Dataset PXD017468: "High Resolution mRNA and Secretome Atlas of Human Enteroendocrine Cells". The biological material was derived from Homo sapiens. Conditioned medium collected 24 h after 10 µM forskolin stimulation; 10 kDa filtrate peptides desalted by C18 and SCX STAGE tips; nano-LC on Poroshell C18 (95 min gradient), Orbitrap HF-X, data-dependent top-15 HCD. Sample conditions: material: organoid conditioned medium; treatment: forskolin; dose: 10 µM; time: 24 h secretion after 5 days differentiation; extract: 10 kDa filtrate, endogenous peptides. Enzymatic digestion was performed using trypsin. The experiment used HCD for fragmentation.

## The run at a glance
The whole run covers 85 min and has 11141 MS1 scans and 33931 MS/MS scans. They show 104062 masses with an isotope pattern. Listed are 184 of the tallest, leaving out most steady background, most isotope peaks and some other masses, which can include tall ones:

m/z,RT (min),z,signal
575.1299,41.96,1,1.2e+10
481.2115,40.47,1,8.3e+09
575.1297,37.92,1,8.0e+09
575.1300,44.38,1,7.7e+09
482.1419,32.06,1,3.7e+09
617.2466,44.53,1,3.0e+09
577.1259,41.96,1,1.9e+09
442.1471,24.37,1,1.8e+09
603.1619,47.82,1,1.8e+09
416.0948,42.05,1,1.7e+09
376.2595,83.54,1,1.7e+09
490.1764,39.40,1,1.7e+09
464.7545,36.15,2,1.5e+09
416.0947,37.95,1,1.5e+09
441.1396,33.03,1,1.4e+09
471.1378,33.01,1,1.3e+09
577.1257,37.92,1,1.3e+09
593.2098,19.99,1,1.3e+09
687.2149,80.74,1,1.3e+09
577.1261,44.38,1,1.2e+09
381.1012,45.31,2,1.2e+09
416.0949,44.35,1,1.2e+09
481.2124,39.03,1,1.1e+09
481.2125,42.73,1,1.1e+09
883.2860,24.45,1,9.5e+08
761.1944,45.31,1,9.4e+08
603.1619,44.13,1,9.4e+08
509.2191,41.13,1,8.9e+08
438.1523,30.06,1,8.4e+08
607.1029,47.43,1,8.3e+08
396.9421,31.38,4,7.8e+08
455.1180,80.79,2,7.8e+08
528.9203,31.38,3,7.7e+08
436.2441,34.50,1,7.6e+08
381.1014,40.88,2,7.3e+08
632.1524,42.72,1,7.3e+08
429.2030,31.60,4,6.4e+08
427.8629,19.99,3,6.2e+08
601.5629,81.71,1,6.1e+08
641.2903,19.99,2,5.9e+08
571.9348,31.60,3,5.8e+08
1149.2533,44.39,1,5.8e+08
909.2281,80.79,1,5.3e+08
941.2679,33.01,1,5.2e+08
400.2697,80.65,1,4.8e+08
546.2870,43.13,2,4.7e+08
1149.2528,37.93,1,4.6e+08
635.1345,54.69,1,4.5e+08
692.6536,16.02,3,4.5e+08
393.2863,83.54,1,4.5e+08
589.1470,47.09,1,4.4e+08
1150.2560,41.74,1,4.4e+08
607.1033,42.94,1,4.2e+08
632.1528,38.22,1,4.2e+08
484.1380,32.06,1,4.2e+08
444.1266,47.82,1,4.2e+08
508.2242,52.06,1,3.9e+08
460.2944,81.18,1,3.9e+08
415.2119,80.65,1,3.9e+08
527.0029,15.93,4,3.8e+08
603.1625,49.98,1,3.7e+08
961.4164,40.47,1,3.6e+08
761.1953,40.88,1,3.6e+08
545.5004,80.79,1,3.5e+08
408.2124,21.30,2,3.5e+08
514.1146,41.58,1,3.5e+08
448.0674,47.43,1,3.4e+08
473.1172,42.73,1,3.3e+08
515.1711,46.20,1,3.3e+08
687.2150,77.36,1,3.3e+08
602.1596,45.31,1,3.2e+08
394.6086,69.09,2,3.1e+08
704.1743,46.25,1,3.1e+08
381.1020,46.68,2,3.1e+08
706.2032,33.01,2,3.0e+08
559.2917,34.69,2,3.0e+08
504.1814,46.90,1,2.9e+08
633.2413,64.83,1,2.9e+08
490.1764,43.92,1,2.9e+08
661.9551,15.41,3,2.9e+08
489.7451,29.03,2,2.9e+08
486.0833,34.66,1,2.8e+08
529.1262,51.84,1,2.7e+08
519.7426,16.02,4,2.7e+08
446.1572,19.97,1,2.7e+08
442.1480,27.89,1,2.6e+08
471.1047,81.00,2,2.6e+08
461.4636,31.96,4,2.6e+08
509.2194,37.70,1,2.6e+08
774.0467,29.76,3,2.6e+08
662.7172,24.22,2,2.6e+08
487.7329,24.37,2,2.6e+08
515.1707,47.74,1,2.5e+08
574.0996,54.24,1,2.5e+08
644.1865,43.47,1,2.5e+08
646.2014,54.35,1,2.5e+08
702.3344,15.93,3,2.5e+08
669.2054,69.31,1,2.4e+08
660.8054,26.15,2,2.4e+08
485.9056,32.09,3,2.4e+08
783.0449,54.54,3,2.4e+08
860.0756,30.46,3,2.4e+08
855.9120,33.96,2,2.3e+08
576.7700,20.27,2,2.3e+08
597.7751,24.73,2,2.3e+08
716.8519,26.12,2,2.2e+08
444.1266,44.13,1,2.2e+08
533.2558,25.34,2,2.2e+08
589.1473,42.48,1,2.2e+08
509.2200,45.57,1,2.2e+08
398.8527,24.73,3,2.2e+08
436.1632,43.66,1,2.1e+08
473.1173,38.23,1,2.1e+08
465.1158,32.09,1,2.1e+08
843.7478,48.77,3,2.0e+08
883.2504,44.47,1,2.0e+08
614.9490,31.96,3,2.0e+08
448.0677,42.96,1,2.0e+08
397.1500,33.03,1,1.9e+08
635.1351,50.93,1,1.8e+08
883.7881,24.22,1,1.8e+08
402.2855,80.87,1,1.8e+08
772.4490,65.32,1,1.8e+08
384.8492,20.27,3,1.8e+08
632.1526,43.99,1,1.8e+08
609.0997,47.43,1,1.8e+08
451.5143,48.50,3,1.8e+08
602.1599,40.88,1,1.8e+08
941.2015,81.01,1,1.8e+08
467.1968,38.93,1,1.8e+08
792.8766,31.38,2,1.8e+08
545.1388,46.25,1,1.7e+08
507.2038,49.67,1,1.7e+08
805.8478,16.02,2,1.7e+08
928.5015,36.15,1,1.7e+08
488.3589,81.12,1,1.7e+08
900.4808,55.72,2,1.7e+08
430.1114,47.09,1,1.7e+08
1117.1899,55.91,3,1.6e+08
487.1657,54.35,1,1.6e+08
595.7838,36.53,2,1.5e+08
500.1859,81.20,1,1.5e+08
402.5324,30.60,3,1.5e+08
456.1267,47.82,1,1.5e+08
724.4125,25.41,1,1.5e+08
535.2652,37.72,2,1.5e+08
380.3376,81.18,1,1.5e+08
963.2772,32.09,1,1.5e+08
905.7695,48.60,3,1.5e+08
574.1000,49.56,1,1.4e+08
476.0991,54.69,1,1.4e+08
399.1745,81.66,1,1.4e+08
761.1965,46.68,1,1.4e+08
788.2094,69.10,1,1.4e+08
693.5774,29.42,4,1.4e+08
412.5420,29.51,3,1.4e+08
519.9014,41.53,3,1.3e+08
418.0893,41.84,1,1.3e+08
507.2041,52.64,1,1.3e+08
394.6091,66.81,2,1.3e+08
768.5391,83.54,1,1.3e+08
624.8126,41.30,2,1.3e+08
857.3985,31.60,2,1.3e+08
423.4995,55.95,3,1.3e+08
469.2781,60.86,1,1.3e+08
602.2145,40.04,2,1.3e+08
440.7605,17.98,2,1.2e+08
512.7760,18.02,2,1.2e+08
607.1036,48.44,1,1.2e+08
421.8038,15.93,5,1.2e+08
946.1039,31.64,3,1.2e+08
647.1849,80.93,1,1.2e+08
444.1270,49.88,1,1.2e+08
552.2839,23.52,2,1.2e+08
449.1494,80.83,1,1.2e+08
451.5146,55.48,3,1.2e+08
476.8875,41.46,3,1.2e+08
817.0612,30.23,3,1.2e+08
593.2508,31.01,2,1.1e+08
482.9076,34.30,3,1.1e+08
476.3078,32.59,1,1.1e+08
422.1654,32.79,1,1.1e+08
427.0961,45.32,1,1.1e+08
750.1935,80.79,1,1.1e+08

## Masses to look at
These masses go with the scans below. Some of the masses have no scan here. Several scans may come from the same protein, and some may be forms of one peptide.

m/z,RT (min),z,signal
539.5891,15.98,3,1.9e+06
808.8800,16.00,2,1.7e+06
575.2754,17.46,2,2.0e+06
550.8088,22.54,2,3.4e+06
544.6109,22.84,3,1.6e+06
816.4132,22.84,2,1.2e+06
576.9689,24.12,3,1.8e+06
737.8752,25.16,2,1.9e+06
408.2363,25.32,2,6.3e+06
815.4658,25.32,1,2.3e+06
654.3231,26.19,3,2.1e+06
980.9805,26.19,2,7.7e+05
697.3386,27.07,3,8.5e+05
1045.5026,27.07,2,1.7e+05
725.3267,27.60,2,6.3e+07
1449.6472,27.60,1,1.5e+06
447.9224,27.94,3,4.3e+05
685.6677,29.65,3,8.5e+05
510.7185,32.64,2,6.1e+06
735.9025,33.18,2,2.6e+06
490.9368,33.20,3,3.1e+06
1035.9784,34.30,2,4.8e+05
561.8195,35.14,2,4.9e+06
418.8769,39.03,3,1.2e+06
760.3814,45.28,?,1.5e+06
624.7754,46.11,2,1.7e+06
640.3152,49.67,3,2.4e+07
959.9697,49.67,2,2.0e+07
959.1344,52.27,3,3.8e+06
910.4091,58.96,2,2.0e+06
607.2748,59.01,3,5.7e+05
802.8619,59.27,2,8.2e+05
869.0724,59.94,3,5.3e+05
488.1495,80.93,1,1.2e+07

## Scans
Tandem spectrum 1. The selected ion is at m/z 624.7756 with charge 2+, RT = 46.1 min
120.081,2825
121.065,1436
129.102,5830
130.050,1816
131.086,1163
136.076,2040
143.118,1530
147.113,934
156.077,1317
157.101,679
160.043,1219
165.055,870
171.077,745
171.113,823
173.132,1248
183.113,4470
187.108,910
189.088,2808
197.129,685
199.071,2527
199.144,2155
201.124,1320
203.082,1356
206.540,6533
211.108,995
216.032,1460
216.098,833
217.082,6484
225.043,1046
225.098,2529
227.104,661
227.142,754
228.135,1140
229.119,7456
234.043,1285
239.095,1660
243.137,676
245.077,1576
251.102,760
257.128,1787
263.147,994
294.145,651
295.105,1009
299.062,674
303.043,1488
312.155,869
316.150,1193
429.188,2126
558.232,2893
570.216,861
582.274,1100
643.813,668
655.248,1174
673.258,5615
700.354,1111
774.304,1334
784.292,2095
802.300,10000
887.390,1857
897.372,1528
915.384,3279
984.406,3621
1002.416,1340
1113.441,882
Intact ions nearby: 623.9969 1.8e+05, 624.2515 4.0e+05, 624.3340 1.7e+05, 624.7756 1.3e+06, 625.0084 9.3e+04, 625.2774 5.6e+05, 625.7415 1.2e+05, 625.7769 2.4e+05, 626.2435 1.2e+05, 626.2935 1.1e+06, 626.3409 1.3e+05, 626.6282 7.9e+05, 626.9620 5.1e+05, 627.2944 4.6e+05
Interpretation: HSGFEDELSEV
Est. probability: 99%
From: Chromogranin-A (CHGA, P10645)
Peak identities: [(120.081, "imm. F"), (225.098, "b2"), (229.119, "y2-H2O"), (316.150, "y3-H2O"), (429.188, "b4"), (558.232, "b5"), (655.248, "b6-H2O"), (673.258, "b6"), (774.304, "a7"), (784.292, "b7-H2O"), (802.300, "b7"), (887.390, "a8"), (897.372, "b8-H2O"), (915.384, "b8"), (984.406, "b9-H2O"), (1002.416, "b9"), (1113.441, "b10-H2O")]

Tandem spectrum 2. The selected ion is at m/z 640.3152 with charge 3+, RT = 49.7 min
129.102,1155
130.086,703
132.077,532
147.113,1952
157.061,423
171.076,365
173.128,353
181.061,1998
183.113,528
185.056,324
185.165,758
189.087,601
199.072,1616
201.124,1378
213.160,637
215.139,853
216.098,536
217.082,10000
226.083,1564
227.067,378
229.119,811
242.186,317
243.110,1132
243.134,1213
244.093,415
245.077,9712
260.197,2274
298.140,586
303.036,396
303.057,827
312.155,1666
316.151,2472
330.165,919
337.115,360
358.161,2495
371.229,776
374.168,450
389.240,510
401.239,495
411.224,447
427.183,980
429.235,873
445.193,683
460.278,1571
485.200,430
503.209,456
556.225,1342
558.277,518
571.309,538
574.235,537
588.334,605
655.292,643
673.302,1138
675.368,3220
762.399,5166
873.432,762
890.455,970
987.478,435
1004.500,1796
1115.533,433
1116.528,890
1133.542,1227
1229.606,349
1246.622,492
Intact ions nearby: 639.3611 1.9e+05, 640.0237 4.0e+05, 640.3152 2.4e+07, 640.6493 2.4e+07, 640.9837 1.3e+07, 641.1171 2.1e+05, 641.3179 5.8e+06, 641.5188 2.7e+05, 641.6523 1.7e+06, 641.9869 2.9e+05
Interpretation: DELSEVLENQSSQAELK
Est. probability: 99%
From: Chromogranin-A (CHGA, P10645)
Peak identities: [(129.102, "y1-H2O"), (130.086, "y1-NH3"), (147.113, "y1"), (173.128, "internal LS-CO"), (183.113, "internal LS-H2O"), (185.165, "internal VL-CO"), (201.124, "internal LS"), (213.160, "internal VL"), (215.139, "internal EL-CO"), (216.098, "internal QS"), (217.082, "a2"), (226.083, "internal EN-H2O"), (227.067, "b2-H2O"), (229.119, "internal EV"), (242.186, "y2-H2O"), (243.110, "internal NQ"), (243.134, "internal EL"), (244.093, "internal EN"), (245.077, "b2"), (260.197, "y2"), (298.140, "internal SEV-H2O"), (316.151, "internal SEV"), (330.165, "a3"), (358.161, "b3"), (371.229, "y3-H2O"), (374.168, "internal SSQA"), (389.240, "y3"), (427.183, "b4-H2O"), (429.235, "internal LSEV"), (445.193, "b4"), (460.278, "y4"), (556.225, "b5-H2O"), (571.309, "y5-NH3"), (574.235, "b5"), (588.334, "y5"), (655.292, "b6-H2O"), (673.302, "b6"), (675.368, "y6"), (762.399, "y7"), (873.432, "y8-NH3"), (890.455, "y8"), (987.478, "y9-NH3"), (1004.500, "y9"), (1115.533, "y10-H2O"), (1133.542, "y10"), (1229.606, "y11-NH3"), (1246.622, "y11")]

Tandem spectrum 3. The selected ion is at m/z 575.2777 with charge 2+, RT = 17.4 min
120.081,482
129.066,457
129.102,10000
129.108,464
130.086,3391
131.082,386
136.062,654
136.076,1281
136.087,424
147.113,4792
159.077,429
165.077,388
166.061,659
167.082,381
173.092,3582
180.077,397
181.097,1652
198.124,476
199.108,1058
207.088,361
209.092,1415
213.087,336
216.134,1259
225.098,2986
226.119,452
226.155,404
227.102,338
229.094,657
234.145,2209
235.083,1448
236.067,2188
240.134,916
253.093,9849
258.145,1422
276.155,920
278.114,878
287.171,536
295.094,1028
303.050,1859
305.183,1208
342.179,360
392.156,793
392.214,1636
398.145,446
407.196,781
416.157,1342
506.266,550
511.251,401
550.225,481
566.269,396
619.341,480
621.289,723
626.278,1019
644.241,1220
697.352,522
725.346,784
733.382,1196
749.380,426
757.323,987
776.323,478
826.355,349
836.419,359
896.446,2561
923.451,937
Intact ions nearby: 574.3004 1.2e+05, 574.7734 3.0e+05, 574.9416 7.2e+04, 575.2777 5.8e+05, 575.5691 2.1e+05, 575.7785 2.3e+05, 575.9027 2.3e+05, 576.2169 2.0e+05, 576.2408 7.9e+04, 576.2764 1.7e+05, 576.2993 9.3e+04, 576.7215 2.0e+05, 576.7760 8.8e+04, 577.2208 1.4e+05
Interpretation: EPSSKDVMEK
Est. probability: 99%
From: Chromogranin-A (CHGA, P10645)
Peak identities: [(129.102, "y1-H2O"), (130.086, "y1-NH3"), (147.113, "y1"), (199.108, "a2"), (209.092, "b2-H2O"), (227.102, "b2"), (258.145, "y2-H2O"), (276.155, "y2"), (407.196, "y3"), (506.266, "y4"), (511.251, "b5-H2O"), (566.269, "parent-H2O²⁺"), (621.289, "y5"), (626.278, "b6-H2O"), (725.346, "b7-H2O"), (749.380, "y6"), (836.419, "y7"), (923.451, "y8")]

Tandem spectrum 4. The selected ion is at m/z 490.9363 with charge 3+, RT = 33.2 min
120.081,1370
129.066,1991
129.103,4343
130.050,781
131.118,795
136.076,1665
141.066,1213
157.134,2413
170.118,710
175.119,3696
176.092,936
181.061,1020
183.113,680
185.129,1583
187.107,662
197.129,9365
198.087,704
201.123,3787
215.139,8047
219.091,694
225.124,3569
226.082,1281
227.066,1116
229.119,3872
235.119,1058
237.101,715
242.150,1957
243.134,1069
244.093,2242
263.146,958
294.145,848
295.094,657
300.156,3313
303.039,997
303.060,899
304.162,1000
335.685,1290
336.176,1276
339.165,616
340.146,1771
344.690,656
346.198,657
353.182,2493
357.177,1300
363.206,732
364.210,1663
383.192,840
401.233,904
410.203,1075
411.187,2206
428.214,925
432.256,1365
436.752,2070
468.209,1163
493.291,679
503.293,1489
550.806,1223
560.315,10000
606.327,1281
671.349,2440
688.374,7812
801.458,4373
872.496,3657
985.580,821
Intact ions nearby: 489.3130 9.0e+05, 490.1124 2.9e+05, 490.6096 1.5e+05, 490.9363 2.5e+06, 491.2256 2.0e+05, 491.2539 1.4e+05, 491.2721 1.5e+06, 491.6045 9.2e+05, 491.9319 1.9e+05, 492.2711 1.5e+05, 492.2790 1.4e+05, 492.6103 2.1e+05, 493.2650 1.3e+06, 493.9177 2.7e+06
Interpretation: ELQDLALQGAKER
Est. probability: 99%
From: Chromogranin-A (CHGA, P10645)
Peak identities: [(129.066, "internal GA"), (157.134, "internal LA-CO"), (175.119, "y1"), (185.129, "internal LA"), (201.123, "internal DL-CO"), (215.139, "a2"), (225.124, "b2-H2O"), (229.119, "internal DL"), (242.150, "internal LQ"), (243.134, "b2"), (244.093, "internal QD"), (300.156, "internal DLA"), (304.162, "y2"), (335.685, "y6-H2O²⁺"), (336.176, "y6-NH3²⁺"), (344.690, "y6²⁺"), (353.182, "b3-H2O"), (357.177, "internal LQD"), (401.233, "y7²⁺"), (428.214, "internal QDLA"), (432.256, "y3"), (436.752, "y8²⁺"), (468.209, "b4-H2O"), (493.291, "y9²⁺"), (503.293, "y4"), (550.806, "y10²⁺"), (560.315, "y5"), (606.327, "y11-NH3²⁺"), (671.349, "y6-NH3"), (688.374, "y6"), (801.458, "y7"), (872.496, "y8"), (985.580, "y9")]

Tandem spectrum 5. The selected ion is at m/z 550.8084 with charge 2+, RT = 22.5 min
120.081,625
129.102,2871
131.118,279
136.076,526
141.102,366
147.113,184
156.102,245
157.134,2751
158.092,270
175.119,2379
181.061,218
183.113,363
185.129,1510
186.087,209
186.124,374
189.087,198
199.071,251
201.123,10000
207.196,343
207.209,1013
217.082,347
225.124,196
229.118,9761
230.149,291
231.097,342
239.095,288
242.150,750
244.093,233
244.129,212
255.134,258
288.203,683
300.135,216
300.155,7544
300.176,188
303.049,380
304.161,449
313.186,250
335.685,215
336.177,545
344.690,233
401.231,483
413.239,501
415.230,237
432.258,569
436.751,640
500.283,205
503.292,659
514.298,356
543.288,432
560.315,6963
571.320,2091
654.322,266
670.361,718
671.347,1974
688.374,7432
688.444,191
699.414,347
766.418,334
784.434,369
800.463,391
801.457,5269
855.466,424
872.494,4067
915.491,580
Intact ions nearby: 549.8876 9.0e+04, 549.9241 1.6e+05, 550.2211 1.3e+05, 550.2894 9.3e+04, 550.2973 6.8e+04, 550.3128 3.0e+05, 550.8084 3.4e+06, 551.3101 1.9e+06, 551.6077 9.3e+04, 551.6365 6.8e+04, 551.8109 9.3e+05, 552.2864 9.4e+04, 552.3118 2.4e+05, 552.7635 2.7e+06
Compared with scan 4, the neutral mass is about 370.18 Da lighter. The peaks in common include that scan's y4, y5, y6, y6²⁺, y7, y7²⁺, y8 and y8²⁺.
Interpretation: DLALQGAKER
Est. probability: 99%
From: Chromogranin-A (CHGA, P10645)
Peak identities: [(157.134, "internal LA-CO"), (158.092, "y1-NH3"), (175.119, "y1"), (185.129, "internal LA"), (186.087, "internal QG"), (201.123, "a2"), (229.118, "b2"), (242.150, "internal LQ"), (300.155, "b3"), (304.161, "y2"), (313.186, "internal ALQ"), (335.685, "y6-H2O²⁺"), (336.177, "y6-NH3²⁺"), (344.690, "y6²⁺"), (401.231, "y7²⁺"), (413.239, "b4"), (415.230, "y3-NH3"), (432.258, "y3"), (436.751, "y8²⁺"), (503.292, "y4"), (543.288, "y5-NH3"), (560.315, "y5"), (670.361, "y6-H2O"), (671.347, "y6-NH3"), (688.374, "y6"), (784.434, "y7-NH3"), (801.457, "y7"), (855.466, "y8-NH3"), (872.494, "y8")]

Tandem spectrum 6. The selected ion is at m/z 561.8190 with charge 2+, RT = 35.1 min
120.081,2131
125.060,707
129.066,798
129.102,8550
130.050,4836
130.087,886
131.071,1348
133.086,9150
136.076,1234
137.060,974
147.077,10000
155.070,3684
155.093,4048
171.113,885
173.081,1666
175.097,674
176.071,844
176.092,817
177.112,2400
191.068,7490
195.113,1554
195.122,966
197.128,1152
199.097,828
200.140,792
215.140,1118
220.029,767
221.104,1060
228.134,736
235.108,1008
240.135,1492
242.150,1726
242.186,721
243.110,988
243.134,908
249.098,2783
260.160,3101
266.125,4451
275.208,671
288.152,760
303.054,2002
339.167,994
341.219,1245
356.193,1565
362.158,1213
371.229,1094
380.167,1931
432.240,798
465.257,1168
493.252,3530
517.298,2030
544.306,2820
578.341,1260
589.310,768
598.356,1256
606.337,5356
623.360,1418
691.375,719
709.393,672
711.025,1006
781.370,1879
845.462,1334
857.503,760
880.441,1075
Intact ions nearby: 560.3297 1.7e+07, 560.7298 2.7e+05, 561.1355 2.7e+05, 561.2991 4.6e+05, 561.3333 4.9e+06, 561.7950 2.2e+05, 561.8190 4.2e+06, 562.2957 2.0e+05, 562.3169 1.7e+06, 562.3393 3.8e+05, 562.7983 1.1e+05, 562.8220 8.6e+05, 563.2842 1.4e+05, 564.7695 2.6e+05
Interpretation: HQNLLKELQ
Est. probability: 99%
From: Chromogranin-A (CHGA, P10645)
Peak identities: [(129.066, "y1-H2O"), (130.050, "y1-NH3"), (147.077, "y1"), (242.150, "y2-H2O"), (243.134, "y2-NH3"), (249.098, "b2-NH3"), (260.160, "y2"), (266.125, "b2"), (341.219, "internal NLL"), (356.193, "internal QNL"), (362.158, "b3-H2O"), (371.229, "internal LKE"), (380.167, "b3"), (432.240, "b7²⁺"), (465.257, "a4"), (493.252, "b4"), (517.298, "y4"), (578.341, "a5"), (589.310, "b5-NH3"), (606.337, "b5"), (845.462, "b7-H2O"), (857.503, "y7")]

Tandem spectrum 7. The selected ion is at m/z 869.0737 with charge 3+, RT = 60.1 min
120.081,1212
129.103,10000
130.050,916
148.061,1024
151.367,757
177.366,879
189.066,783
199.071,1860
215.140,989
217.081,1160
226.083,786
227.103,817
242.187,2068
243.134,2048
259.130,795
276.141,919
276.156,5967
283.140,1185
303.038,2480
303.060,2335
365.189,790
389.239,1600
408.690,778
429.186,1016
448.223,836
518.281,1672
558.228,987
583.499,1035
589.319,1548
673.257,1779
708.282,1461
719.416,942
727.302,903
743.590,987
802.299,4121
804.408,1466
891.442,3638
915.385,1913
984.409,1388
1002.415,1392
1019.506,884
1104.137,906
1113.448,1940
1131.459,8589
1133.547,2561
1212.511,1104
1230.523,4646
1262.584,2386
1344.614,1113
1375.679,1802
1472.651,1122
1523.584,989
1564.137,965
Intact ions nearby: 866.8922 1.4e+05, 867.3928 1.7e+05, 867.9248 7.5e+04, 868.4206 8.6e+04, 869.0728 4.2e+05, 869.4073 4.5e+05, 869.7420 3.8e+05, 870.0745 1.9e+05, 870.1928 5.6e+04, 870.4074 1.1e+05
Compared with scan 1, this peptide measures about 1356.66 Da heavier. Recurring here: scan 1's b4, b5, b6, b7, b8 and b9.
Interpretation: HSGFEDELSEVLENQSSQAELKE
Est. probability: 99%
From: Chromogranin-A (CHGA, P10645)
Peak identities: [(120.081, "imm. F"), (130.050, "y1-H2O"), (148.061, "y1"), (199.071, "internal SE-H2O"), (215.140, "internal EL-CO"), (217.081, "internal SE"), (242.187, "internal LK"), (243.134, "internal EL"), (259.130, "y2-NH3"), (276.156, "y2"), (389.239, "y3"), (429.186, "b4"), (518.281, "y4"), (558.228, "b5"), (589.319, "y5"), (673.257, "b6"), (802.299, "b7"), (804.408, "y7"), (891.442, "y8"), (915.385, "b8"), (984.409, "b9-H2O"), (1002.415, "b9"), (1019.506, "y9"), (1113.448, "b10-H2O"), (1131.459, "b10"), (1133.547, "y10"), (1212.511, "b11-H2O"), (1230.523, "b11"), (1262.584, "y11"), (1375.679, "y12"), (1472.651, "b13")]

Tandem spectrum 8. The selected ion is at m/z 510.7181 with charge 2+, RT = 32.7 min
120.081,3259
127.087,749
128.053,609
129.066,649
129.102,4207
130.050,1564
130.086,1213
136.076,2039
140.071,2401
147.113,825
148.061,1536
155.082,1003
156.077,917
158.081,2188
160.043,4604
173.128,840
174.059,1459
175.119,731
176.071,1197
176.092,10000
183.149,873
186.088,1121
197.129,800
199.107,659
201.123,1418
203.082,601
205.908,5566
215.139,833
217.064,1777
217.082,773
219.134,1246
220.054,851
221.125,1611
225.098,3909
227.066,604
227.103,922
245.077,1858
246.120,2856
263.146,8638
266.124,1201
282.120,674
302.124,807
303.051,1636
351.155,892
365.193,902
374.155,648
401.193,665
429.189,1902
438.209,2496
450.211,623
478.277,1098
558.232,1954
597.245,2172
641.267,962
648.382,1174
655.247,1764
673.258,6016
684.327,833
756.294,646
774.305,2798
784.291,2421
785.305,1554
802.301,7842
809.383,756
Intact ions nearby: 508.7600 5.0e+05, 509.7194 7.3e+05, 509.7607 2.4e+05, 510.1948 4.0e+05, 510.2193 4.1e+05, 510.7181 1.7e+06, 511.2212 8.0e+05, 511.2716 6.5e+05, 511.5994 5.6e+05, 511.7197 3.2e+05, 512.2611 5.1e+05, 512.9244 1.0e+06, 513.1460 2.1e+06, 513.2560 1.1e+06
Relative to scan 1, this peptide measures about 228.12 Da lighter. Recurring here: that scan's b2, b4, b5, b6 and b7.
Interpretation: HSGFEDELS
Est. probability: 99%
From: Chromogranin-A (CHGA, P10645)
Peak identities: [(120.081, "imm. F"), (201.123, "y2-H2O"), (219.134, "y2"), (225.098, "b2"), (282.120, "b3"), (401.193, "a4"), (429.189, "b4"), (558.232, "b5"), (655.247, "b6-H2O"), (673.258, "b6"), (774.305, "a7"), (784.291, "b7-H2O"), (802.301, "b7")]

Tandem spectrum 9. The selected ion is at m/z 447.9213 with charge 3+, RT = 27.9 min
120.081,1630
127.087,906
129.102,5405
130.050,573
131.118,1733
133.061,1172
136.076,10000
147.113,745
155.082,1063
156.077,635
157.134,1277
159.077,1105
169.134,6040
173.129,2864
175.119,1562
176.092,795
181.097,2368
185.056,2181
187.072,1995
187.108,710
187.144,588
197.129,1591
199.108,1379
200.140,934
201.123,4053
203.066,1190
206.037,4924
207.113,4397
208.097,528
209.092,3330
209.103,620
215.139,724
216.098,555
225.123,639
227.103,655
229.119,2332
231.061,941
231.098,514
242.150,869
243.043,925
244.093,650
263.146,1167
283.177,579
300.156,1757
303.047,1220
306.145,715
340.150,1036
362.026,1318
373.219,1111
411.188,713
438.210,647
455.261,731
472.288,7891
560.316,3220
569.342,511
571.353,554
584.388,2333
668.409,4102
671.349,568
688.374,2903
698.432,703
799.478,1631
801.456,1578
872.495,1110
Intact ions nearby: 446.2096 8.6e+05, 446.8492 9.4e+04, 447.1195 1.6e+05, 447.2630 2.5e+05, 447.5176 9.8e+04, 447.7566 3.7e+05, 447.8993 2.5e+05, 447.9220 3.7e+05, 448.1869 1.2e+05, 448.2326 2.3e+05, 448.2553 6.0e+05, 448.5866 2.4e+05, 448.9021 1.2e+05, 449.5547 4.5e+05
Against scan 4, the neutral mass is about 129.05 Da lighter. Recurring here: that scan's y1, y5, y6, y7 and y8.
Interpretation: LQDLALQGAKER
Est. probability: 90%
From: Chromogranin-A (CHGA, P10645)
Peak identities: [(175.119, "y1"), (225.123, "b2-NH3"), (242.150, "b2"), (340.150, "b3-NH3"), (560.316, "y5"), (671.349, "y6-NH3"), (688.374, "y6"), (801.456, "y7"), (872.495, "y8")]

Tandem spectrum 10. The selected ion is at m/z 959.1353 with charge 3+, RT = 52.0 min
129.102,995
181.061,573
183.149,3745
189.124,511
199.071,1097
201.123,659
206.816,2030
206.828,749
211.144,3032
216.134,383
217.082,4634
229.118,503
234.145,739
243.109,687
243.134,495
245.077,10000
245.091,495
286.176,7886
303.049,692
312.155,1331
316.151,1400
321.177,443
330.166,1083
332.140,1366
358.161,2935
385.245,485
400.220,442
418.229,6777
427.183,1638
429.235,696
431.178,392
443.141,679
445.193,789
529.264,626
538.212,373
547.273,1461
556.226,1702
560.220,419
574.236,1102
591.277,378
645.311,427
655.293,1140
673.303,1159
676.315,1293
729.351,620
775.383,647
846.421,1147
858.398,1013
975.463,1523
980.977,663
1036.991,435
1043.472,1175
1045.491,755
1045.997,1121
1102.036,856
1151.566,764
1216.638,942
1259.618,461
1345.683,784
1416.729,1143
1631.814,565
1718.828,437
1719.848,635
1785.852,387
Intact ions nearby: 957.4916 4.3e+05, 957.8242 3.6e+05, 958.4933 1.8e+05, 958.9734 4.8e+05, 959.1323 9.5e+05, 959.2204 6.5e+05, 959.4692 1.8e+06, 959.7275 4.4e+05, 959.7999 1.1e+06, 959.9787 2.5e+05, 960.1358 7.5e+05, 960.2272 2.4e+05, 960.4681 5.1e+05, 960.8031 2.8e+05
Relative to scan 2, the neutral mass is about 956.46 Da heavier. The peaks in common include that scan's b2, b3, b4, b5 and b6. Moved by the same mass: that scan's y2 to 1216.638 (y11 here), y3 to 1345.683 (y12 here), y4 to 1416.729 (y13 here), y6 to 1631.814 (y15 here).
Interpretation: DELSEVLENQSSQAELKEAVEEPSSK
Est. probability: 99%
From: Chromogranin-A (CHGA, P10645)
Peak identities: [(129.102, "y1-H2O"), (201.123, "internal LS"), (216.134, "y2-H2O"), (217.082, "a2"), (229.118, "internal EV"), (234.145, "y2"), (243.109, "internal NQ"), (243.134, "internal EL"), (245.077, "b2"), (316.151, "internal SEV"), (321.177, "y3"), (330.166, "a3"), (358.161, "b3"), (400.220, "y4-H2O"), (418.229, "y4"), (427.183, "b4-H2O"), (429.235, "internal LSEV"), (445.193, "b4"), (529.264, "y5-H2O"), (547.273, "y5"), (556.226, "b5-H2O"), (574.236, "b5"), (645.311, "a6"), (655.293, "b6-H2O"), (673.303, "b6"), (676.315, "y6"), (775.383, "y7"), (846.421, "y8"), (975.463, "y9"), (980.977, "y18²⁺"), (1036.991, "y19-NH3²⁺"), (1045.491, "y19²⁺"), (1045.997, "y19²⁺ 13C"), (1102.036, "y20²⁺"), (1151.566, "y21²⁺"), (1216.638, "y11"), (1259.618, "y23²⁺"), (1345.683, "y12"), (1416.729, "y13"), (1631.814, "y15")]

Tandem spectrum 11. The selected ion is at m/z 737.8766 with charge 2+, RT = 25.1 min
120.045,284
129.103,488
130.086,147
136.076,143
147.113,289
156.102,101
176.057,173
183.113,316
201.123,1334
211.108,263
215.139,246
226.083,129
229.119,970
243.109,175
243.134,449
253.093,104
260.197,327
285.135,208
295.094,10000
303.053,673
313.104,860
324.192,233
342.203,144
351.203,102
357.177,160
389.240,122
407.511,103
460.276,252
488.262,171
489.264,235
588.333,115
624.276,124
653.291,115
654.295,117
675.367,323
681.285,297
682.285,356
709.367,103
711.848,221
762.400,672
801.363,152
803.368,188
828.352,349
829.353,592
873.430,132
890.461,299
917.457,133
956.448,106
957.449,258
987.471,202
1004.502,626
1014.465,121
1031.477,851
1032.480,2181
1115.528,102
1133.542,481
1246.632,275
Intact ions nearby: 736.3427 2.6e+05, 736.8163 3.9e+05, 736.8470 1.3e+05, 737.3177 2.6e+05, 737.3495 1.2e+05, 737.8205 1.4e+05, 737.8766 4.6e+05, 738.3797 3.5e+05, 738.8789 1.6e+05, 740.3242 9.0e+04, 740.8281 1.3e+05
Relative to scan 2, the neutral mass is about 444.19 Da lighter. Shared peaks include that scan's y4, y5, y6, y7, y8, y9, y10 and y11. Shifted by that mass: that scan's b6 to 229.119 (b2 here).
Interpretation: EVLENQSSQAELK
Est. probability: 99%
From: Chromogranin-A (CHGA, P10645)
Peak identities: [(129.103, "y1-H2O"), (130.086, "y1-NH3"), (147.113, "y1"), (201.123, "a2"), (211.108, "b2-H2O"), (229.119, "b2"), (260.197, "y2"), (324.192, "b3-H2O"), (342.203, "b3"), (357.177, "internal LEN"), (389.240, "y3"), (460.276, "y4"), (588.333, "y5"), (675.367, "y6"), (762.400, "y7"), (873.430, "y8-NH3"), (890.461, "y8"), (987.471, "y9-NH3"), (1004.502, "y9"), (1115.528, "y10-H2O"), (1133.542, "y10"), (1246.632, "y11")]

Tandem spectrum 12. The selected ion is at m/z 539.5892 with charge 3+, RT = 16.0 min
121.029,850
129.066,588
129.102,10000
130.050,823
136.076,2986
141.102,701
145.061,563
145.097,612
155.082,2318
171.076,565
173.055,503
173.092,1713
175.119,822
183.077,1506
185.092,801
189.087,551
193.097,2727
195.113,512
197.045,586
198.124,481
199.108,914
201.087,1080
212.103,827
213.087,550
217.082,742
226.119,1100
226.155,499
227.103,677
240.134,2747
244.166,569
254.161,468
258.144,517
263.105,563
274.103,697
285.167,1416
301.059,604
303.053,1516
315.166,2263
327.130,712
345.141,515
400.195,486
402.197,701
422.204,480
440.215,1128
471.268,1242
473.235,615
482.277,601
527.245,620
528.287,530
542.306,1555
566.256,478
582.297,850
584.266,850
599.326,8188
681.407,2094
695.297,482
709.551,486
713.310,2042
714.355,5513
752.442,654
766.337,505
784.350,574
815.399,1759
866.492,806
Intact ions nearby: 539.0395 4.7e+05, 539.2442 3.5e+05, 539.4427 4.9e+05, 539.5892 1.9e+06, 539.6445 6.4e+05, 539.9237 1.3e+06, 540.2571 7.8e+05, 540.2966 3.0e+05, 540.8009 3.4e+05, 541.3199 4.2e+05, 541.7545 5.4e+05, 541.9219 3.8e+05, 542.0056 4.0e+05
Interpretation: EAEKSGEATDGARPQA
Est. probability: 90%
From: Chromogranin-A (CHGA, P10645)
Peak identities: [(173.092, "a2"), (183.077, "b2-H2O"), (201.087, "b2"), (274.103, "internal SGE"), (285.167, "internal GAR"), (315.166, "y3"), (345.141, "internal SGEA"), (400.195, "internal DGAR"), (402.197, "internal EKSG"), (440.215, "b4-H2O"), (471.268, "y4"), (527.245, "b5-H2O"), (542.306, "y5"), (582.297, "y6-NH3"), (584.266, "b6-H2O"), (599.326, "y6"), (713.310, "b7-H2O"), (714.355, "y7"), (784.350, "b8-H2O"), (815.399, "y8")]

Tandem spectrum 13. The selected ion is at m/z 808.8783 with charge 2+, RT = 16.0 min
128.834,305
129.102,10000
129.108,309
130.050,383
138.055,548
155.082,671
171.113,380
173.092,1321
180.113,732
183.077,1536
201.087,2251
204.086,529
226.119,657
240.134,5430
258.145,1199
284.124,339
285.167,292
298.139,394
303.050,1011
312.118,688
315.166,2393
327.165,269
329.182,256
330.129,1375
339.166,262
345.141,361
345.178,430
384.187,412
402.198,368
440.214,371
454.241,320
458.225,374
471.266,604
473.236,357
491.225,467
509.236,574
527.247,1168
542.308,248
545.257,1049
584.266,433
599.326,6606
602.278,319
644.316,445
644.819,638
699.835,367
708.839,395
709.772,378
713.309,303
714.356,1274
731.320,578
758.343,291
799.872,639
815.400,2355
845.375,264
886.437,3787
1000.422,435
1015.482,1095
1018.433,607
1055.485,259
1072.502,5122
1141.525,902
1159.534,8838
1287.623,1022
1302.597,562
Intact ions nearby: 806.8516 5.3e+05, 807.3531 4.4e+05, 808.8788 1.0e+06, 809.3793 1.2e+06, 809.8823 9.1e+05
The same neutral mass as scan 12, in a different charge state and at about the same time. Shared peaks include that scan's b2, y3, y4, y5, y6, y7 and y8.
Interpretation: EAEKSGEATDGARPQA
Est. probability: 99%
From: Chromogranin-A (CHGA, P10645)
Peak identities: [(173.092, "a2"), (183.077, "b2-H2O"), (201.087, "b2"), (226.119, "internal PQ"), (240.134, "internal EK-H2O"), (258.145, "internal EK"), (285.167, "internal GAR"), (298.139, "y3-NH3"), (312.118, "b3-H2O"), (315.166, "y3"), (327.165, "internal EKS-H2O"), (329.182, "internal AEK"), (330.129, "b3"), (345.141, "internal SGEA"), (345.178, "internal EKS"), (402.198, "internal EKSG"), (440.214, "b4-H2O"), (454.241, "y4-NH3"), (458.225, "b4"), (471.266, "y4"), (527.247, "b5-H2O"), (542.308, "y5"), (545.257, "b5"), (584.266, "b6-H2O"), (599.326, "y6"), (602.278, "b6"), (644.316, "y13²⁺"), (644.819, "y13²⁺ 13C"), (699.835, "y14-H2O²⁺"), (708.839, "y14²⁺"), (713.309, "b7-H2O"), (714.356, "y7"), (731.320, "b7"), (799.872, "parent-H2O²⁺"), (815.400, "y8"), (886.437, "y9"), (1000.422, "b10-H2O"), (1015.482, "y10"), (1018.433, "b10"), (1055.485, "y11-NH3"), (1072.502, "y11"), (1141.525, "y12-H2O"), (1159.534, "y12"), (1287.623, "y13"), (1302.597, "b13")]

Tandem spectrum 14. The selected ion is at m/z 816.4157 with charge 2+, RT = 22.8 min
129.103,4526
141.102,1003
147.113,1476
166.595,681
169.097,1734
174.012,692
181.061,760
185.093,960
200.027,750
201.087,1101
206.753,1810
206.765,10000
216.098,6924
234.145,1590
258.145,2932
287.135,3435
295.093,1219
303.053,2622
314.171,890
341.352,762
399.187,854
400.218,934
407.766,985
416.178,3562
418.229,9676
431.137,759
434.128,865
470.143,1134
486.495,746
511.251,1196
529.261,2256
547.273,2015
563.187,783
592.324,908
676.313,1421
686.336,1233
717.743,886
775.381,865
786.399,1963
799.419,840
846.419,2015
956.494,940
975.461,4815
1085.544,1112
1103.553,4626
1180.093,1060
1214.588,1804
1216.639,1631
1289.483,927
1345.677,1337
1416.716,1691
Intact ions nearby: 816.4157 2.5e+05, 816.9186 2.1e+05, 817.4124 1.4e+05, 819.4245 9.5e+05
Relative to scan 10, the neutral mass is about 1243.57 Da lighter. The peaks in common include scan 10's y5, y6, y7, y8, y9, y11, y12 and y13.
Interpretation: SQAELKEAVEEPSSK
Est. probability: 99%
From: Chromogranin-A (CHGA, P10645)
Peak identities: [(129.103, "y1-H2O"), (147.113, "y1"), (185.093, "internal PS"), (201.087, "internal AE"), (216.098, "b2"), (234.145, "y2"), (258.145, "internal KE"), (287.135, "b3"), (314.171, "internal AEL"), (400.218, "y4-H2O"), (416.178, "b4"), (418.229, "y4"), (511.251, "b5-H2O"), (529.261, "b5"), (547.273, "y5"), (676.313, "y6"), (775.381, "y7"), (786.399, "b7"), (846.419, "y8"), (956.494, "b9"), (975.461, "y9"), (1085.544, "b10"), (1103.553, "y10"), (1214.588, "b11"), (1216.639, "y11"), (1345.677, "y12"), (1416.716, "y13")]

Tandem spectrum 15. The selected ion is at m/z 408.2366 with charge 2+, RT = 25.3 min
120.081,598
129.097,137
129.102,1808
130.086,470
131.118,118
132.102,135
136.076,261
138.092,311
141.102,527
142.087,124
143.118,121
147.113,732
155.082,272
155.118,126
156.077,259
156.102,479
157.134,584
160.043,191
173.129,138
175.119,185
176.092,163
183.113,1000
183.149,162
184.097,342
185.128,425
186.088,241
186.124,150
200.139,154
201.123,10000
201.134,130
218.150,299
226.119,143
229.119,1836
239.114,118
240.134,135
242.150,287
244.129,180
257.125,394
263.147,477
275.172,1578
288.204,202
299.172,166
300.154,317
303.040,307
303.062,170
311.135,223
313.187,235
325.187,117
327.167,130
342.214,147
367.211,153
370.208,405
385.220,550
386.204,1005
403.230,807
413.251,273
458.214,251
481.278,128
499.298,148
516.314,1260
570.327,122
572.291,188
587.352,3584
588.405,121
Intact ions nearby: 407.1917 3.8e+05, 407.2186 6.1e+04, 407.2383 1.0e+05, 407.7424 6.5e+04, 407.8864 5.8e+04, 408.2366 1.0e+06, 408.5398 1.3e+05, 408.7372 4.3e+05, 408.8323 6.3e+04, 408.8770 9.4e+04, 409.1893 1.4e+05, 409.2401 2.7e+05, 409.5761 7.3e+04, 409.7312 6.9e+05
Compared with scan 5, this peptide measures about 285.14 Da lighter. Recurring here: scan 5's b2 and b3. Shifted by that mass: that scan's y3 to 147.113 (y1 here), y4 to 218.150 (y2 here), y5 to 275.172 (y3 here), y6 to 403.230 (y4 here), y7 to 516.314 (y5 here).
Interpretation: DLALQGAK
Est. probability: 99%
From: Chromogranin-A (CHGA, P10645)
Peak identities: [(129.102, "y1-H2O"), (130.086, "y1-NH3"), (147.113, "y1"), (157.134, "internal LA-CO"), (185.128, "internal LA"), (186.088, "internal QG"), (200.139, "y2-H2O"), (201.123, "a2"), (218.150, "y2"), (229.119, "b2"), (242.150, "internal LQ"), (257.125, "internal QGA"), (275.172, "y3"), (299.172, "internal LQG"), (300.154, "b3"), (313.187, "internal ALQ"), (370.208, "internal ALQG"), (385.220, "y4-H2O"), (386.204, "y4-NH3"), (403.230, "y4"), (516.314, "y5"), (570.327, "y6-NH3"), (587.352, "y6")]

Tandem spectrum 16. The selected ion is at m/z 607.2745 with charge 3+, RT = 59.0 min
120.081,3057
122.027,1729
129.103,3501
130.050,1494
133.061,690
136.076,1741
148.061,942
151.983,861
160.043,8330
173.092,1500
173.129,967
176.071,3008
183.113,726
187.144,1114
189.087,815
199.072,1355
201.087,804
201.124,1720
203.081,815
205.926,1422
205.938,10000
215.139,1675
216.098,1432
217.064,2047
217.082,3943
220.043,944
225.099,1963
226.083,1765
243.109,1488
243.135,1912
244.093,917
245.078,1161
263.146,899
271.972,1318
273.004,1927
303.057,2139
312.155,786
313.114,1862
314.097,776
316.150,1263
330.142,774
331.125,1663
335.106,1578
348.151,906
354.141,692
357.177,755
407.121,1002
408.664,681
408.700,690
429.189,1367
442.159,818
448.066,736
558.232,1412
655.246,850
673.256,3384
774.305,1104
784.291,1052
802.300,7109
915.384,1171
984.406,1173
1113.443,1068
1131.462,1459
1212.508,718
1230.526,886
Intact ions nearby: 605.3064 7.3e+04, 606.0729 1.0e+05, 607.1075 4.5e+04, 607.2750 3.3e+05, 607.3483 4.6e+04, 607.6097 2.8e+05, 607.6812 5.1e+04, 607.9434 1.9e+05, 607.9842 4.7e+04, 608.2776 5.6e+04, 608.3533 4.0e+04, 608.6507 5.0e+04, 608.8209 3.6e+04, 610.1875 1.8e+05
Compared with scan 1, this peptide measures about 571.27 Da heavier. Shared peaks include scan 1's b2, b4, b5, b6, b7 and b8.
Interpretation: HSGFEDELSEVLENQS
Est. probability: 99%
From: Chromogranin-A (CHGA, P10645)
Peak identities: [(120.081, "imm. F"), (216.098, "y2-H2O"), (217.082, "y2-NH3"), (225.099, "b2"), (316.150, "internal SEV"), (330.142, "y3-H2O"), (331.125, "y3-NH3"), (348.151, "y3"), (357.177, "internal LEN"), (429.189, "b4"), (558.232, "b5"), (655.246, "b6-H2O"), (673.256, "b6"), (774.305, "a7"), (784.291, "b7-H2O"), (802.300, "b7"), (915.384, "b8"), (984.406, "b9-H2O"), (1113.443, "b10-H2O"), (1131.462, "b10"), (1212.508, "b11-H2O"), (1230.526, "b11")]

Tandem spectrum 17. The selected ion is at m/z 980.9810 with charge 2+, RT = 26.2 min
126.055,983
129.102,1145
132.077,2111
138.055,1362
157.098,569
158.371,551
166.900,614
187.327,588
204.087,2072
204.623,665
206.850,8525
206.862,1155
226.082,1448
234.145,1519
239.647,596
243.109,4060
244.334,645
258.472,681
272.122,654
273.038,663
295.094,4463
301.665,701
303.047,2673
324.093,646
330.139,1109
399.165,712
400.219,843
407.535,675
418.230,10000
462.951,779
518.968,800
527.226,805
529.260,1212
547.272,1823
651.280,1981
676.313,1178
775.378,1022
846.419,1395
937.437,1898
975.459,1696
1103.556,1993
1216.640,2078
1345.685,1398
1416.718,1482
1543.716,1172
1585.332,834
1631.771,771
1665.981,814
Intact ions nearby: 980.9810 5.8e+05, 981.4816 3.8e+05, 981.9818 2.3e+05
Compared with scan 14, the neutral mass is about 329.13 Da heavier. Shared peaks include scan 14's y6, y7, y8, y9, y10, y11, y12 and y13. Shifted by that mass: that scan's b11 to 1543.716 (b14 here).
Interpretation: NQSSQAELKEAVEEPSSK
Est. probability: 99%
From: Chromogranin-A (CHGA, P10645)
Peak identities: [(129.102, "y1-H2O"), (226.082, "b2-NH3"), (234.145, "y2"), (243.109, "b2"), (272.122, "internal PSS"), (330.139, "b3"), (399.165, "b4-H2O"), (400.219, "y4-H2O"), (418.230, "y4"), (527.226, "b5-H2O"), (529.260, "y5-H2O"), (547.272, "y5"), (676.313, "y6"), (775.378, "y7"), (846.419, "y8"), (975.459, "y9"), (1103.556, "y10"), (1216.640, "y11"), (1345.685, "y12"), (1416.718, "y13"), (1543.716, "b14")]

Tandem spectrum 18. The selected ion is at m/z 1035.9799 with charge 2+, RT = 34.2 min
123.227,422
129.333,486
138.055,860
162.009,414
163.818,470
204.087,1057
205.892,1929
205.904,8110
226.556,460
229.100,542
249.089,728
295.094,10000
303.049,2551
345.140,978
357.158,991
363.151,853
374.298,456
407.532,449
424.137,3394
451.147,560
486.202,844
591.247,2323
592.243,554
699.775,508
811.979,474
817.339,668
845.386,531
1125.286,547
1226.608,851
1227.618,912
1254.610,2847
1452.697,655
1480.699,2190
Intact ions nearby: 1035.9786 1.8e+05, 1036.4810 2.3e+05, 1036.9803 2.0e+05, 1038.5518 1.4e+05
Interpretation: SGEATDGARPQALPEPMQES
Est. probability: 90%
From: Chromogranin-A (CHGA, P10645)
Peak identities: [(345.140, "b4"), (357.158, "internal PMQ"), (363.151, "y3"), (486.202, "internal EPMQ"), (591.247, "y5"), (817.339, "y7"), (845.386, "b9"), (1226.608, "a13"), (1227.618, "a13 13C"), (1254.610, "b13"), (1480.699, "b15")]

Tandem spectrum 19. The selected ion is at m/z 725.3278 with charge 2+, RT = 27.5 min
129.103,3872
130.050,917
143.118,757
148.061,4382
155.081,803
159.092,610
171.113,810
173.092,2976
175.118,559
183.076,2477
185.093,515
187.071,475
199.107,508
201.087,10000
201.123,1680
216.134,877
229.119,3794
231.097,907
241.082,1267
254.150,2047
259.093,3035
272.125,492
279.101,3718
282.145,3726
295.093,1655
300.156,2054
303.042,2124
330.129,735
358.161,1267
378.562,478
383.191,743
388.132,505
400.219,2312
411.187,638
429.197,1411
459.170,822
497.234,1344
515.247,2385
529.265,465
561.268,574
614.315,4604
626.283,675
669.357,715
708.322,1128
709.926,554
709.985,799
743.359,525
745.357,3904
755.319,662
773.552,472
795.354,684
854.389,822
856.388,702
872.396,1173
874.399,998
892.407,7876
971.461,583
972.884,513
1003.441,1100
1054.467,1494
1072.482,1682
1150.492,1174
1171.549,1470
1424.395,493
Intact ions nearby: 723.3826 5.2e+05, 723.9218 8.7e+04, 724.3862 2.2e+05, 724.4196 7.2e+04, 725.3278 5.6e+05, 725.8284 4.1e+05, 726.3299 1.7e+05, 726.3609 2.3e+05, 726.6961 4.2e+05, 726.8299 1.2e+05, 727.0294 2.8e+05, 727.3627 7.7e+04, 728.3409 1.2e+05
Interpretation: EAVEEPSSKDVME
Est. probability: 99%
From: Chromogranin-A (CHGA, P10645)
Peak identities: [(130.050, "y1-H2O"), (143.118, "internal AV-CO"), (148.061, "y1"), (171.113, "internal AV"), (173.092, "a2"), (183.076, "b2-H2O"), (185.093, "internal PS"), (201.087, "b2"), (201.123, "internal VE-CO"), (216.134, "internal SK"), (229.119, "internal VE"), (231.097, "internal EE-CO"), (241.082, "internal EE-H2O"), (259.093, "internal EE"), (272.125, "internal PSS"), (279.101, "y2"), (282.145, "b3-H2O"), (300.156, "b3"), (358.161, "internal VEE"), (400.219, "internal PSSK"), (411.187, "b4-H2O"), (429.197, "b4"), (515.247, "internal PSSKD"), (614.315, "internal PSSKDV"), (708.322, "y6"), (795.354, "y7"), (874.399, "y8-H2O"), (892.407, "y8"), (1003.441, "y9-H2O"), (1054.467, "b10-H2O"), (1072.482, "b10"), (1150.492, "y10"), (1171.549, "b11")]

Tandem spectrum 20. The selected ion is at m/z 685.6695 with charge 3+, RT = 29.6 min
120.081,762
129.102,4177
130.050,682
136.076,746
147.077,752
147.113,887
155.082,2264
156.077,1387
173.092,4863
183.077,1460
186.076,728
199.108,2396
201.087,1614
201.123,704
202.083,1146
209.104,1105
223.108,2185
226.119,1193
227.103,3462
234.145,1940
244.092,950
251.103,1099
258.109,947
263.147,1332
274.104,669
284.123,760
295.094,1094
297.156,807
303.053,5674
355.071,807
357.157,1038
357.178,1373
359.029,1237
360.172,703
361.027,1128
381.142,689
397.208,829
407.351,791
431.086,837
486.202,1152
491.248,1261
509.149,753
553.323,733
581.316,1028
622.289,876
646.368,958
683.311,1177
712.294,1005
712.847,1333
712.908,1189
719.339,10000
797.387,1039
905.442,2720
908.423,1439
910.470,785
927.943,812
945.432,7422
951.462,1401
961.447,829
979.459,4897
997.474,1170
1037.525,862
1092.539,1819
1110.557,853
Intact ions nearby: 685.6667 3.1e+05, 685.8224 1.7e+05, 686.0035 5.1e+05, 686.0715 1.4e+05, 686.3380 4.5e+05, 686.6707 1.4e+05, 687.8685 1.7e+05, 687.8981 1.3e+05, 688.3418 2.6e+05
Interpretation: EATDGARPQALPEPMQESK
Est. probability: 90%
From: Chromogranin-A (CHGA, P10645)
Peak identities: [(129.102, "y1-H2O"), (147.113, "y1"), (173.092, "a2"), (183.077, "b2-H2O"), (199.108, "internal PE-CO"), (201.087, "b2"), (226.119, "internal PQ"), (227.103, "internal PE"), (234.145, "y2"), (244.092, "internal DGA"), (258.109, "internal QE"), (274.104, "internal TDG"), (284.123, "b3-H2O"), (297.156, "internal PQA"), (357.157, "internal PMQ"), (360.172, "y6²⁺"), (486.202, "internal EPMQ"), (491.248, "y4"), (622.289, "y5"), (683.311, "b7-H2O"), (712.294, "internal PEPMQE"), (719.339, "y6"), (908.423, "b9-H2O"), (927.943, "y17²⁺"), (945.432, "y8"), (979.459, "b10-H2O"), (997.474, "b10"), (1092.539, "b11-H2O"), (1110.557, "b11")]

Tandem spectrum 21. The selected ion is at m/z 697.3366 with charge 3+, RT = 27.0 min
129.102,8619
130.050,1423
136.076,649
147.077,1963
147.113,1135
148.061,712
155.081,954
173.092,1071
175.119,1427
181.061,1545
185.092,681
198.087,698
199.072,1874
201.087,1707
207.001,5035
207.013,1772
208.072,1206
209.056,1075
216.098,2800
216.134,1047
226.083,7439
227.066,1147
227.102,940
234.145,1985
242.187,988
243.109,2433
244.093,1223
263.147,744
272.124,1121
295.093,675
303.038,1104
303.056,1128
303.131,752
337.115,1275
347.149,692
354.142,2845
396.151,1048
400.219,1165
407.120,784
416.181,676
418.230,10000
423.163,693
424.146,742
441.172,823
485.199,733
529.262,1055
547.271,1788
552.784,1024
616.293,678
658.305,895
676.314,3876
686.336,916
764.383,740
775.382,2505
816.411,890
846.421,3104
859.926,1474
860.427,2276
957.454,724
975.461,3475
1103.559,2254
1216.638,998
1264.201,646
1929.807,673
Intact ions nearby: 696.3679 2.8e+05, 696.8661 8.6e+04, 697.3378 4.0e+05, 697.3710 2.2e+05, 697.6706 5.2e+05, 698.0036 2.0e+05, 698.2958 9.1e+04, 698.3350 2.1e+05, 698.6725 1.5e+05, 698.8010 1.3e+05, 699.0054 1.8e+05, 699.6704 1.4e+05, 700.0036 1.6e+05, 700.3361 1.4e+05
Relative to scan 17, this peptide measures about 129.04 Da heavier. Shared peaks include scan 17's y4, y5, y6, y7, y8, y9, y10 and y11.
Interpretation: ENQSSQAELKEAVEEPSSK
Est. probability: 99%
From: Chromogranin-A (CHGA, P10645)
Peak identities: [(129.102, "y1-H2O"), (147.113, "y1"), (173.092, "internal AE-CO"), (185.092, "internal PS"), (201.087, "internal AE"), (216.098, "a2"), (216.134, "y2-H2O"), (226.083, "b2-H2O"), (227.066, "b2-NH3"), (227.102, "internal EP"), (234.145, "y2"), (242.187, "internal LK"), (243.109, "internal NQ"), (244.093, "b2"), (272.124, "internal PSS"), (303.131, "internal QSS"), (354.142, "b3-H2O"), (400.219, "y4-H2O"), (416.181, "internal SQAE"), (418.230, "y4"), (441.172, "b4-H2O"), (529.262, "y5-H2O"), (547.271, "y5"), (658.305, "b12²⁺"), (676.314, "y6"), (764.383, "y14-NH3²⁺"), (775.382, "y7"), (816.411, "y15²⁺"), (846.421, "y8"), (859.926, "y16²⁺"), (860.427, "y16²⁺ 13C"), (957.454, "y9-H2O"), (975.461, "y9"), (1103.559, "y10"), (1216.638, "y11")]

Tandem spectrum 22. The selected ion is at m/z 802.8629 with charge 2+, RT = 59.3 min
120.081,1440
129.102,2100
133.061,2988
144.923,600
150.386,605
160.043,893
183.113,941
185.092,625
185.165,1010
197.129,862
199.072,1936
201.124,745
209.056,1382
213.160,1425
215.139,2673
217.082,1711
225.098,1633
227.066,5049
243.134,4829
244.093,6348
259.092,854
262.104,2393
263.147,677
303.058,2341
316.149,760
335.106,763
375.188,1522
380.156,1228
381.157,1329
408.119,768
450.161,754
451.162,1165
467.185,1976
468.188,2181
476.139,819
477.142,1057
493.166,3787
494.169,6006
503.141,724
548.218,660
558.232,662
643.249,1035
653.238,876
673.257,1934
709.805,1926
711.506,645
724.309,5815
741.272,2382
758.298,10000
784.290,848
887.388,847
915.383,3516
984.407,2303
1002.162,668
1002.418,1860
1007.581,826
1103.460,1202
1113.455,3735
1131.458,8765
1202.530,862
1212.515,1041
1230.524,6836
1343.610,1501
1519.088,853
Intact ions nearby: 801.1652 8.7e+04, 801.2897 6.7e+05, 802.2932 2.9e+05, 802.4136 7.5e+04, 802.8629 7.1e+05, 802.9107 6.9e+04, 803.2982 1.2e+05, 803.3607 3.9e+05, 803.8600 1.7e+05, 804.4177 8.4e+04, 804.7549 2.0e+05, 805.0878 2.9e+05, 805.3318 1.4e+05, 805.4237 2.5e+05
Compared with scan 16, this peptide measures about 215.09 Da lighter. The peaks in common include that scan's b2, b5, b6, b8, b10 and b11. Moved by the same mass: that scan's y3 to 133.061 (y1 here).
Interpretation: HSGFEDELSEVLEN
Est. probability: 99%
From: Chromogranin-A (CHGA, P10645)
Peak identities: [(120.081, "imm. F"), (133.061, "y1"), (225.098, "b2"), (244.093, "y2-H2O"), (262.104, "y2"), (316.149, "internal SEV"), (375.188, "y3"), (558.232, "b5"), (673.257, "b6"), (784.290, "b7-H2O"), (887.388, "a8"), (915.383, "b8"), (984.407, "b9-H2O"), (1002.418, "b9"), (1103.460, "a10"), (1113.455, "b10-H2O"), (1131.458, "b10"), (1202.530, "a11"), (1212.515, "b11-H2O"), (1230.524, "b11"), (1343.610, "b12")]

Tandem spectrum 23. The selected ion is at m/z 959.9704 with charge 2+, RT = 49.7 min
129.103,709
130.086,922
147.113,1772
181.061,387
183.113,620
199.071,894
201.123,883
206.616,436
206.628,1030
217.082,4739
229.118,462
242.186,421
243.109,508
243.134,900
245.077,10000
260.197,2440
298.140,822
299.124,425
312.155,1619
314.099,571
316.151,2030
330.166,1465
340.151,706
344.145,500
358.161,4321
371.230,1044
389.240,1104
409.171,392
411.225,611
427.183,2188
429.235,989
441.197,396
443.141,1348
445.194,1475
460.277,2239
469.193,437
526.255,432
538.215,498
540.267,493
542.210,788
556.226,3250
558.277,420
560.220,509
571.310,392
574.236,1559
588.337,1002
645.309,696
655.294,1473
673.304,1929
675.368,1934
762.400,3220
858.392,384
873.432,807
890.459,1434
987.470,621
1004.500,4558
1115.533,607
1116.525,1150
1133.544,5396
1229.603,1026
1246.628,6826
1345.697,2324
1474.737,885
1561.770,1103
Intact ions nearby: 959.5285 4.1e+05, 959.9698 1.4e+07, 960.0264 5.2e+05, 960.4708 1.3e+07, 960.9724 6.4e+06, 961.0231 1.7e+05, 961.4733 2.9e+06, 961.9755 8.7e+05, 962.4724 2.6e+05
The same neutral mass as scan 2, in a different charge state and at about the same time. The peaks in common include that scan's y4, y5, y6, y7, y8, y9, y10 and y11.
Interpretation: DELSEVLENQSSQAELK
Est. probability: 99%
From: Chromogranin-A (CHGA, P10645)
Peak identities: [(129.103, "y1-H2O"), (130.086, "y1-NH3"), (147.113, "y1"), (183.113, "internal LS-H2O"), (201.123, "internal LS"), (217.082, "a2"), (229.118, "internal EV"), (242.186, "y2-H2O"), (243.109, "internal NQ"), (243.134, "internal EL"), (245.077, "b2"), (260.197, "y2"), (298.140, "internal SEV-H2O"), (316.151, "internal SEV"), (330.166, "a3"), (340.151, "b3-H2O"), (358.161, "b3"), (371.230, "y3-H2O"), (389.240, "y3"), (427.183, "b4-H2O"), (429.235, "internal LSEV"), (445.194, "b4"), (460.277, "y4"), (556.226, "b5-H2O"), (571.310, "y5-NH3"), (574.236, "b5"), (588.337, "y5"), (645.309, "a6"), (655.294, "b6-H2O"), (673.304, "b6"), (675.368, "y6"), (762.400, "y7"), (873.432, "y8-NH3"), (890.459, "y8"), (987.470, "y9-NH3"), (1004.500, "y9"), (1115.533, "y10-H2O"), (1116.525, "y10-NH3"), (1133.544, "y10"), (1229.603, "y11-NH3"), (1246.628, "y11"), (1345.697, "y12"), (1474.737, "y13"), (1561.770, "y14")]

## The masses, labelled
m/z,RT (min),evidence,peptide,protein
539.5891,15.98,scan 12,EAEKSGEATDGARPQA,CHGA
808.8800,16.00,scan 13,EAEKSGEATDGARPQA,CHGA
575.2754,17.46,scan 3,EPSSKDVMEK,CHGA
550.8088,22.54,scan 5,DLALQGAKER,CHGA
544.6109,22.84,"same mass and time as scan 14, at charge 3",SQAELKEAVEEPSSK,CHGA
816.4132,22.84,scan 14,SQAELKEAVEEPSSK,CHGA
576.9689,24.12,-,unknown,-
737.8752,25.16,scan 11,EVLENQSSQAELK,CHGA
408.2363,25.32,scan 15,DLALQGAK,CHGA
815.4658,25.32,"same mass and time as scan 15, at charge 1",DLALQGAK,CHGA
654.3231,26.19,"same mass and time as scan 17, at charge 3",NQSSQAELKEAVEEPSSK,CHGA
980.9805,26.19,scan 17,NQSSQAELKEAVEEPSSK,CHGA
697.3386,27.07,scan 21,ENQSSQAELKEAVEEPSSK,CHGA
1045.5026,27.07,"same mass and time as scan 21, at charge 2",ENQSSQAELKEAVEEPSSK,CHGA
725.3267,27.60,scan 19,EAVEEPSSKDVME,CHGA
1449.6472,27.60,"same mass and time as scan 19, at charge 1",EAVEEPSSKDVME,CHGA
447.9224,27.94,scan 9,LQDLALQGAKER,CHGA
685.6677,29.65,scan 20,EATDGARPQALPEPMQESK,CHGA
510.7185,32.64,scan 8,HSGFEDELS,CHGA
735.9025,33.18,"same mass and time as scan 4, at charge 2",ELQDLALQGAKER,CHGA
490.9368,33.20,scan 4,ELQDLALQGAKER,CHGA
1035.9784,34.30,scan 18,SGEATDGARPQALPEPMQES,CHGA
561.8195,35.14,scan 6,HQNLLKELQ,CHGA
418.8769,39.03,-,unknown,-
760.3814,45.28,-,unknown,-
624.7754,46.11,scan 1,HSGFEDELSEV,CHGA
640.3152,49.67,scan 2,DELSEVLENQSSQAELK,CHGA
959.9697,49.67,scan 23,DELSEVLENQSSQAELK,CHGA
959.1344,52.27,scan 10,DELSEVLENQSSQAELKEAVEEPSSK,CHGA
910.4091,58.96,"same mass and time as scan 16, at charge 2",HSGFEDELSEVLENQS,CHGA
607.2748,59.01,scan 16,HSGFEDELSEVLENQS,CHGA
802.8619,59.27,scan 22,HSGFEDELSEVLEN,CHGA
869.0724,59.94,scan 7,HSGFEDELSEVLENQSSQAELKE,CHGA
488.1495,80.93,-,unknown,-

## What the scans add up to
- Scans 1, 2, 3, 4, 5, 6, 7, 8, 9, 10, 11, 12, 13, 14, 15, 16, 17, 18, 19, 20, 21, 22 and 23: 21 peptides of Chromogranin-A (CHGA, P10645). These scans cover residues 72-90, 97-132 and 138-162 of its 457 residues.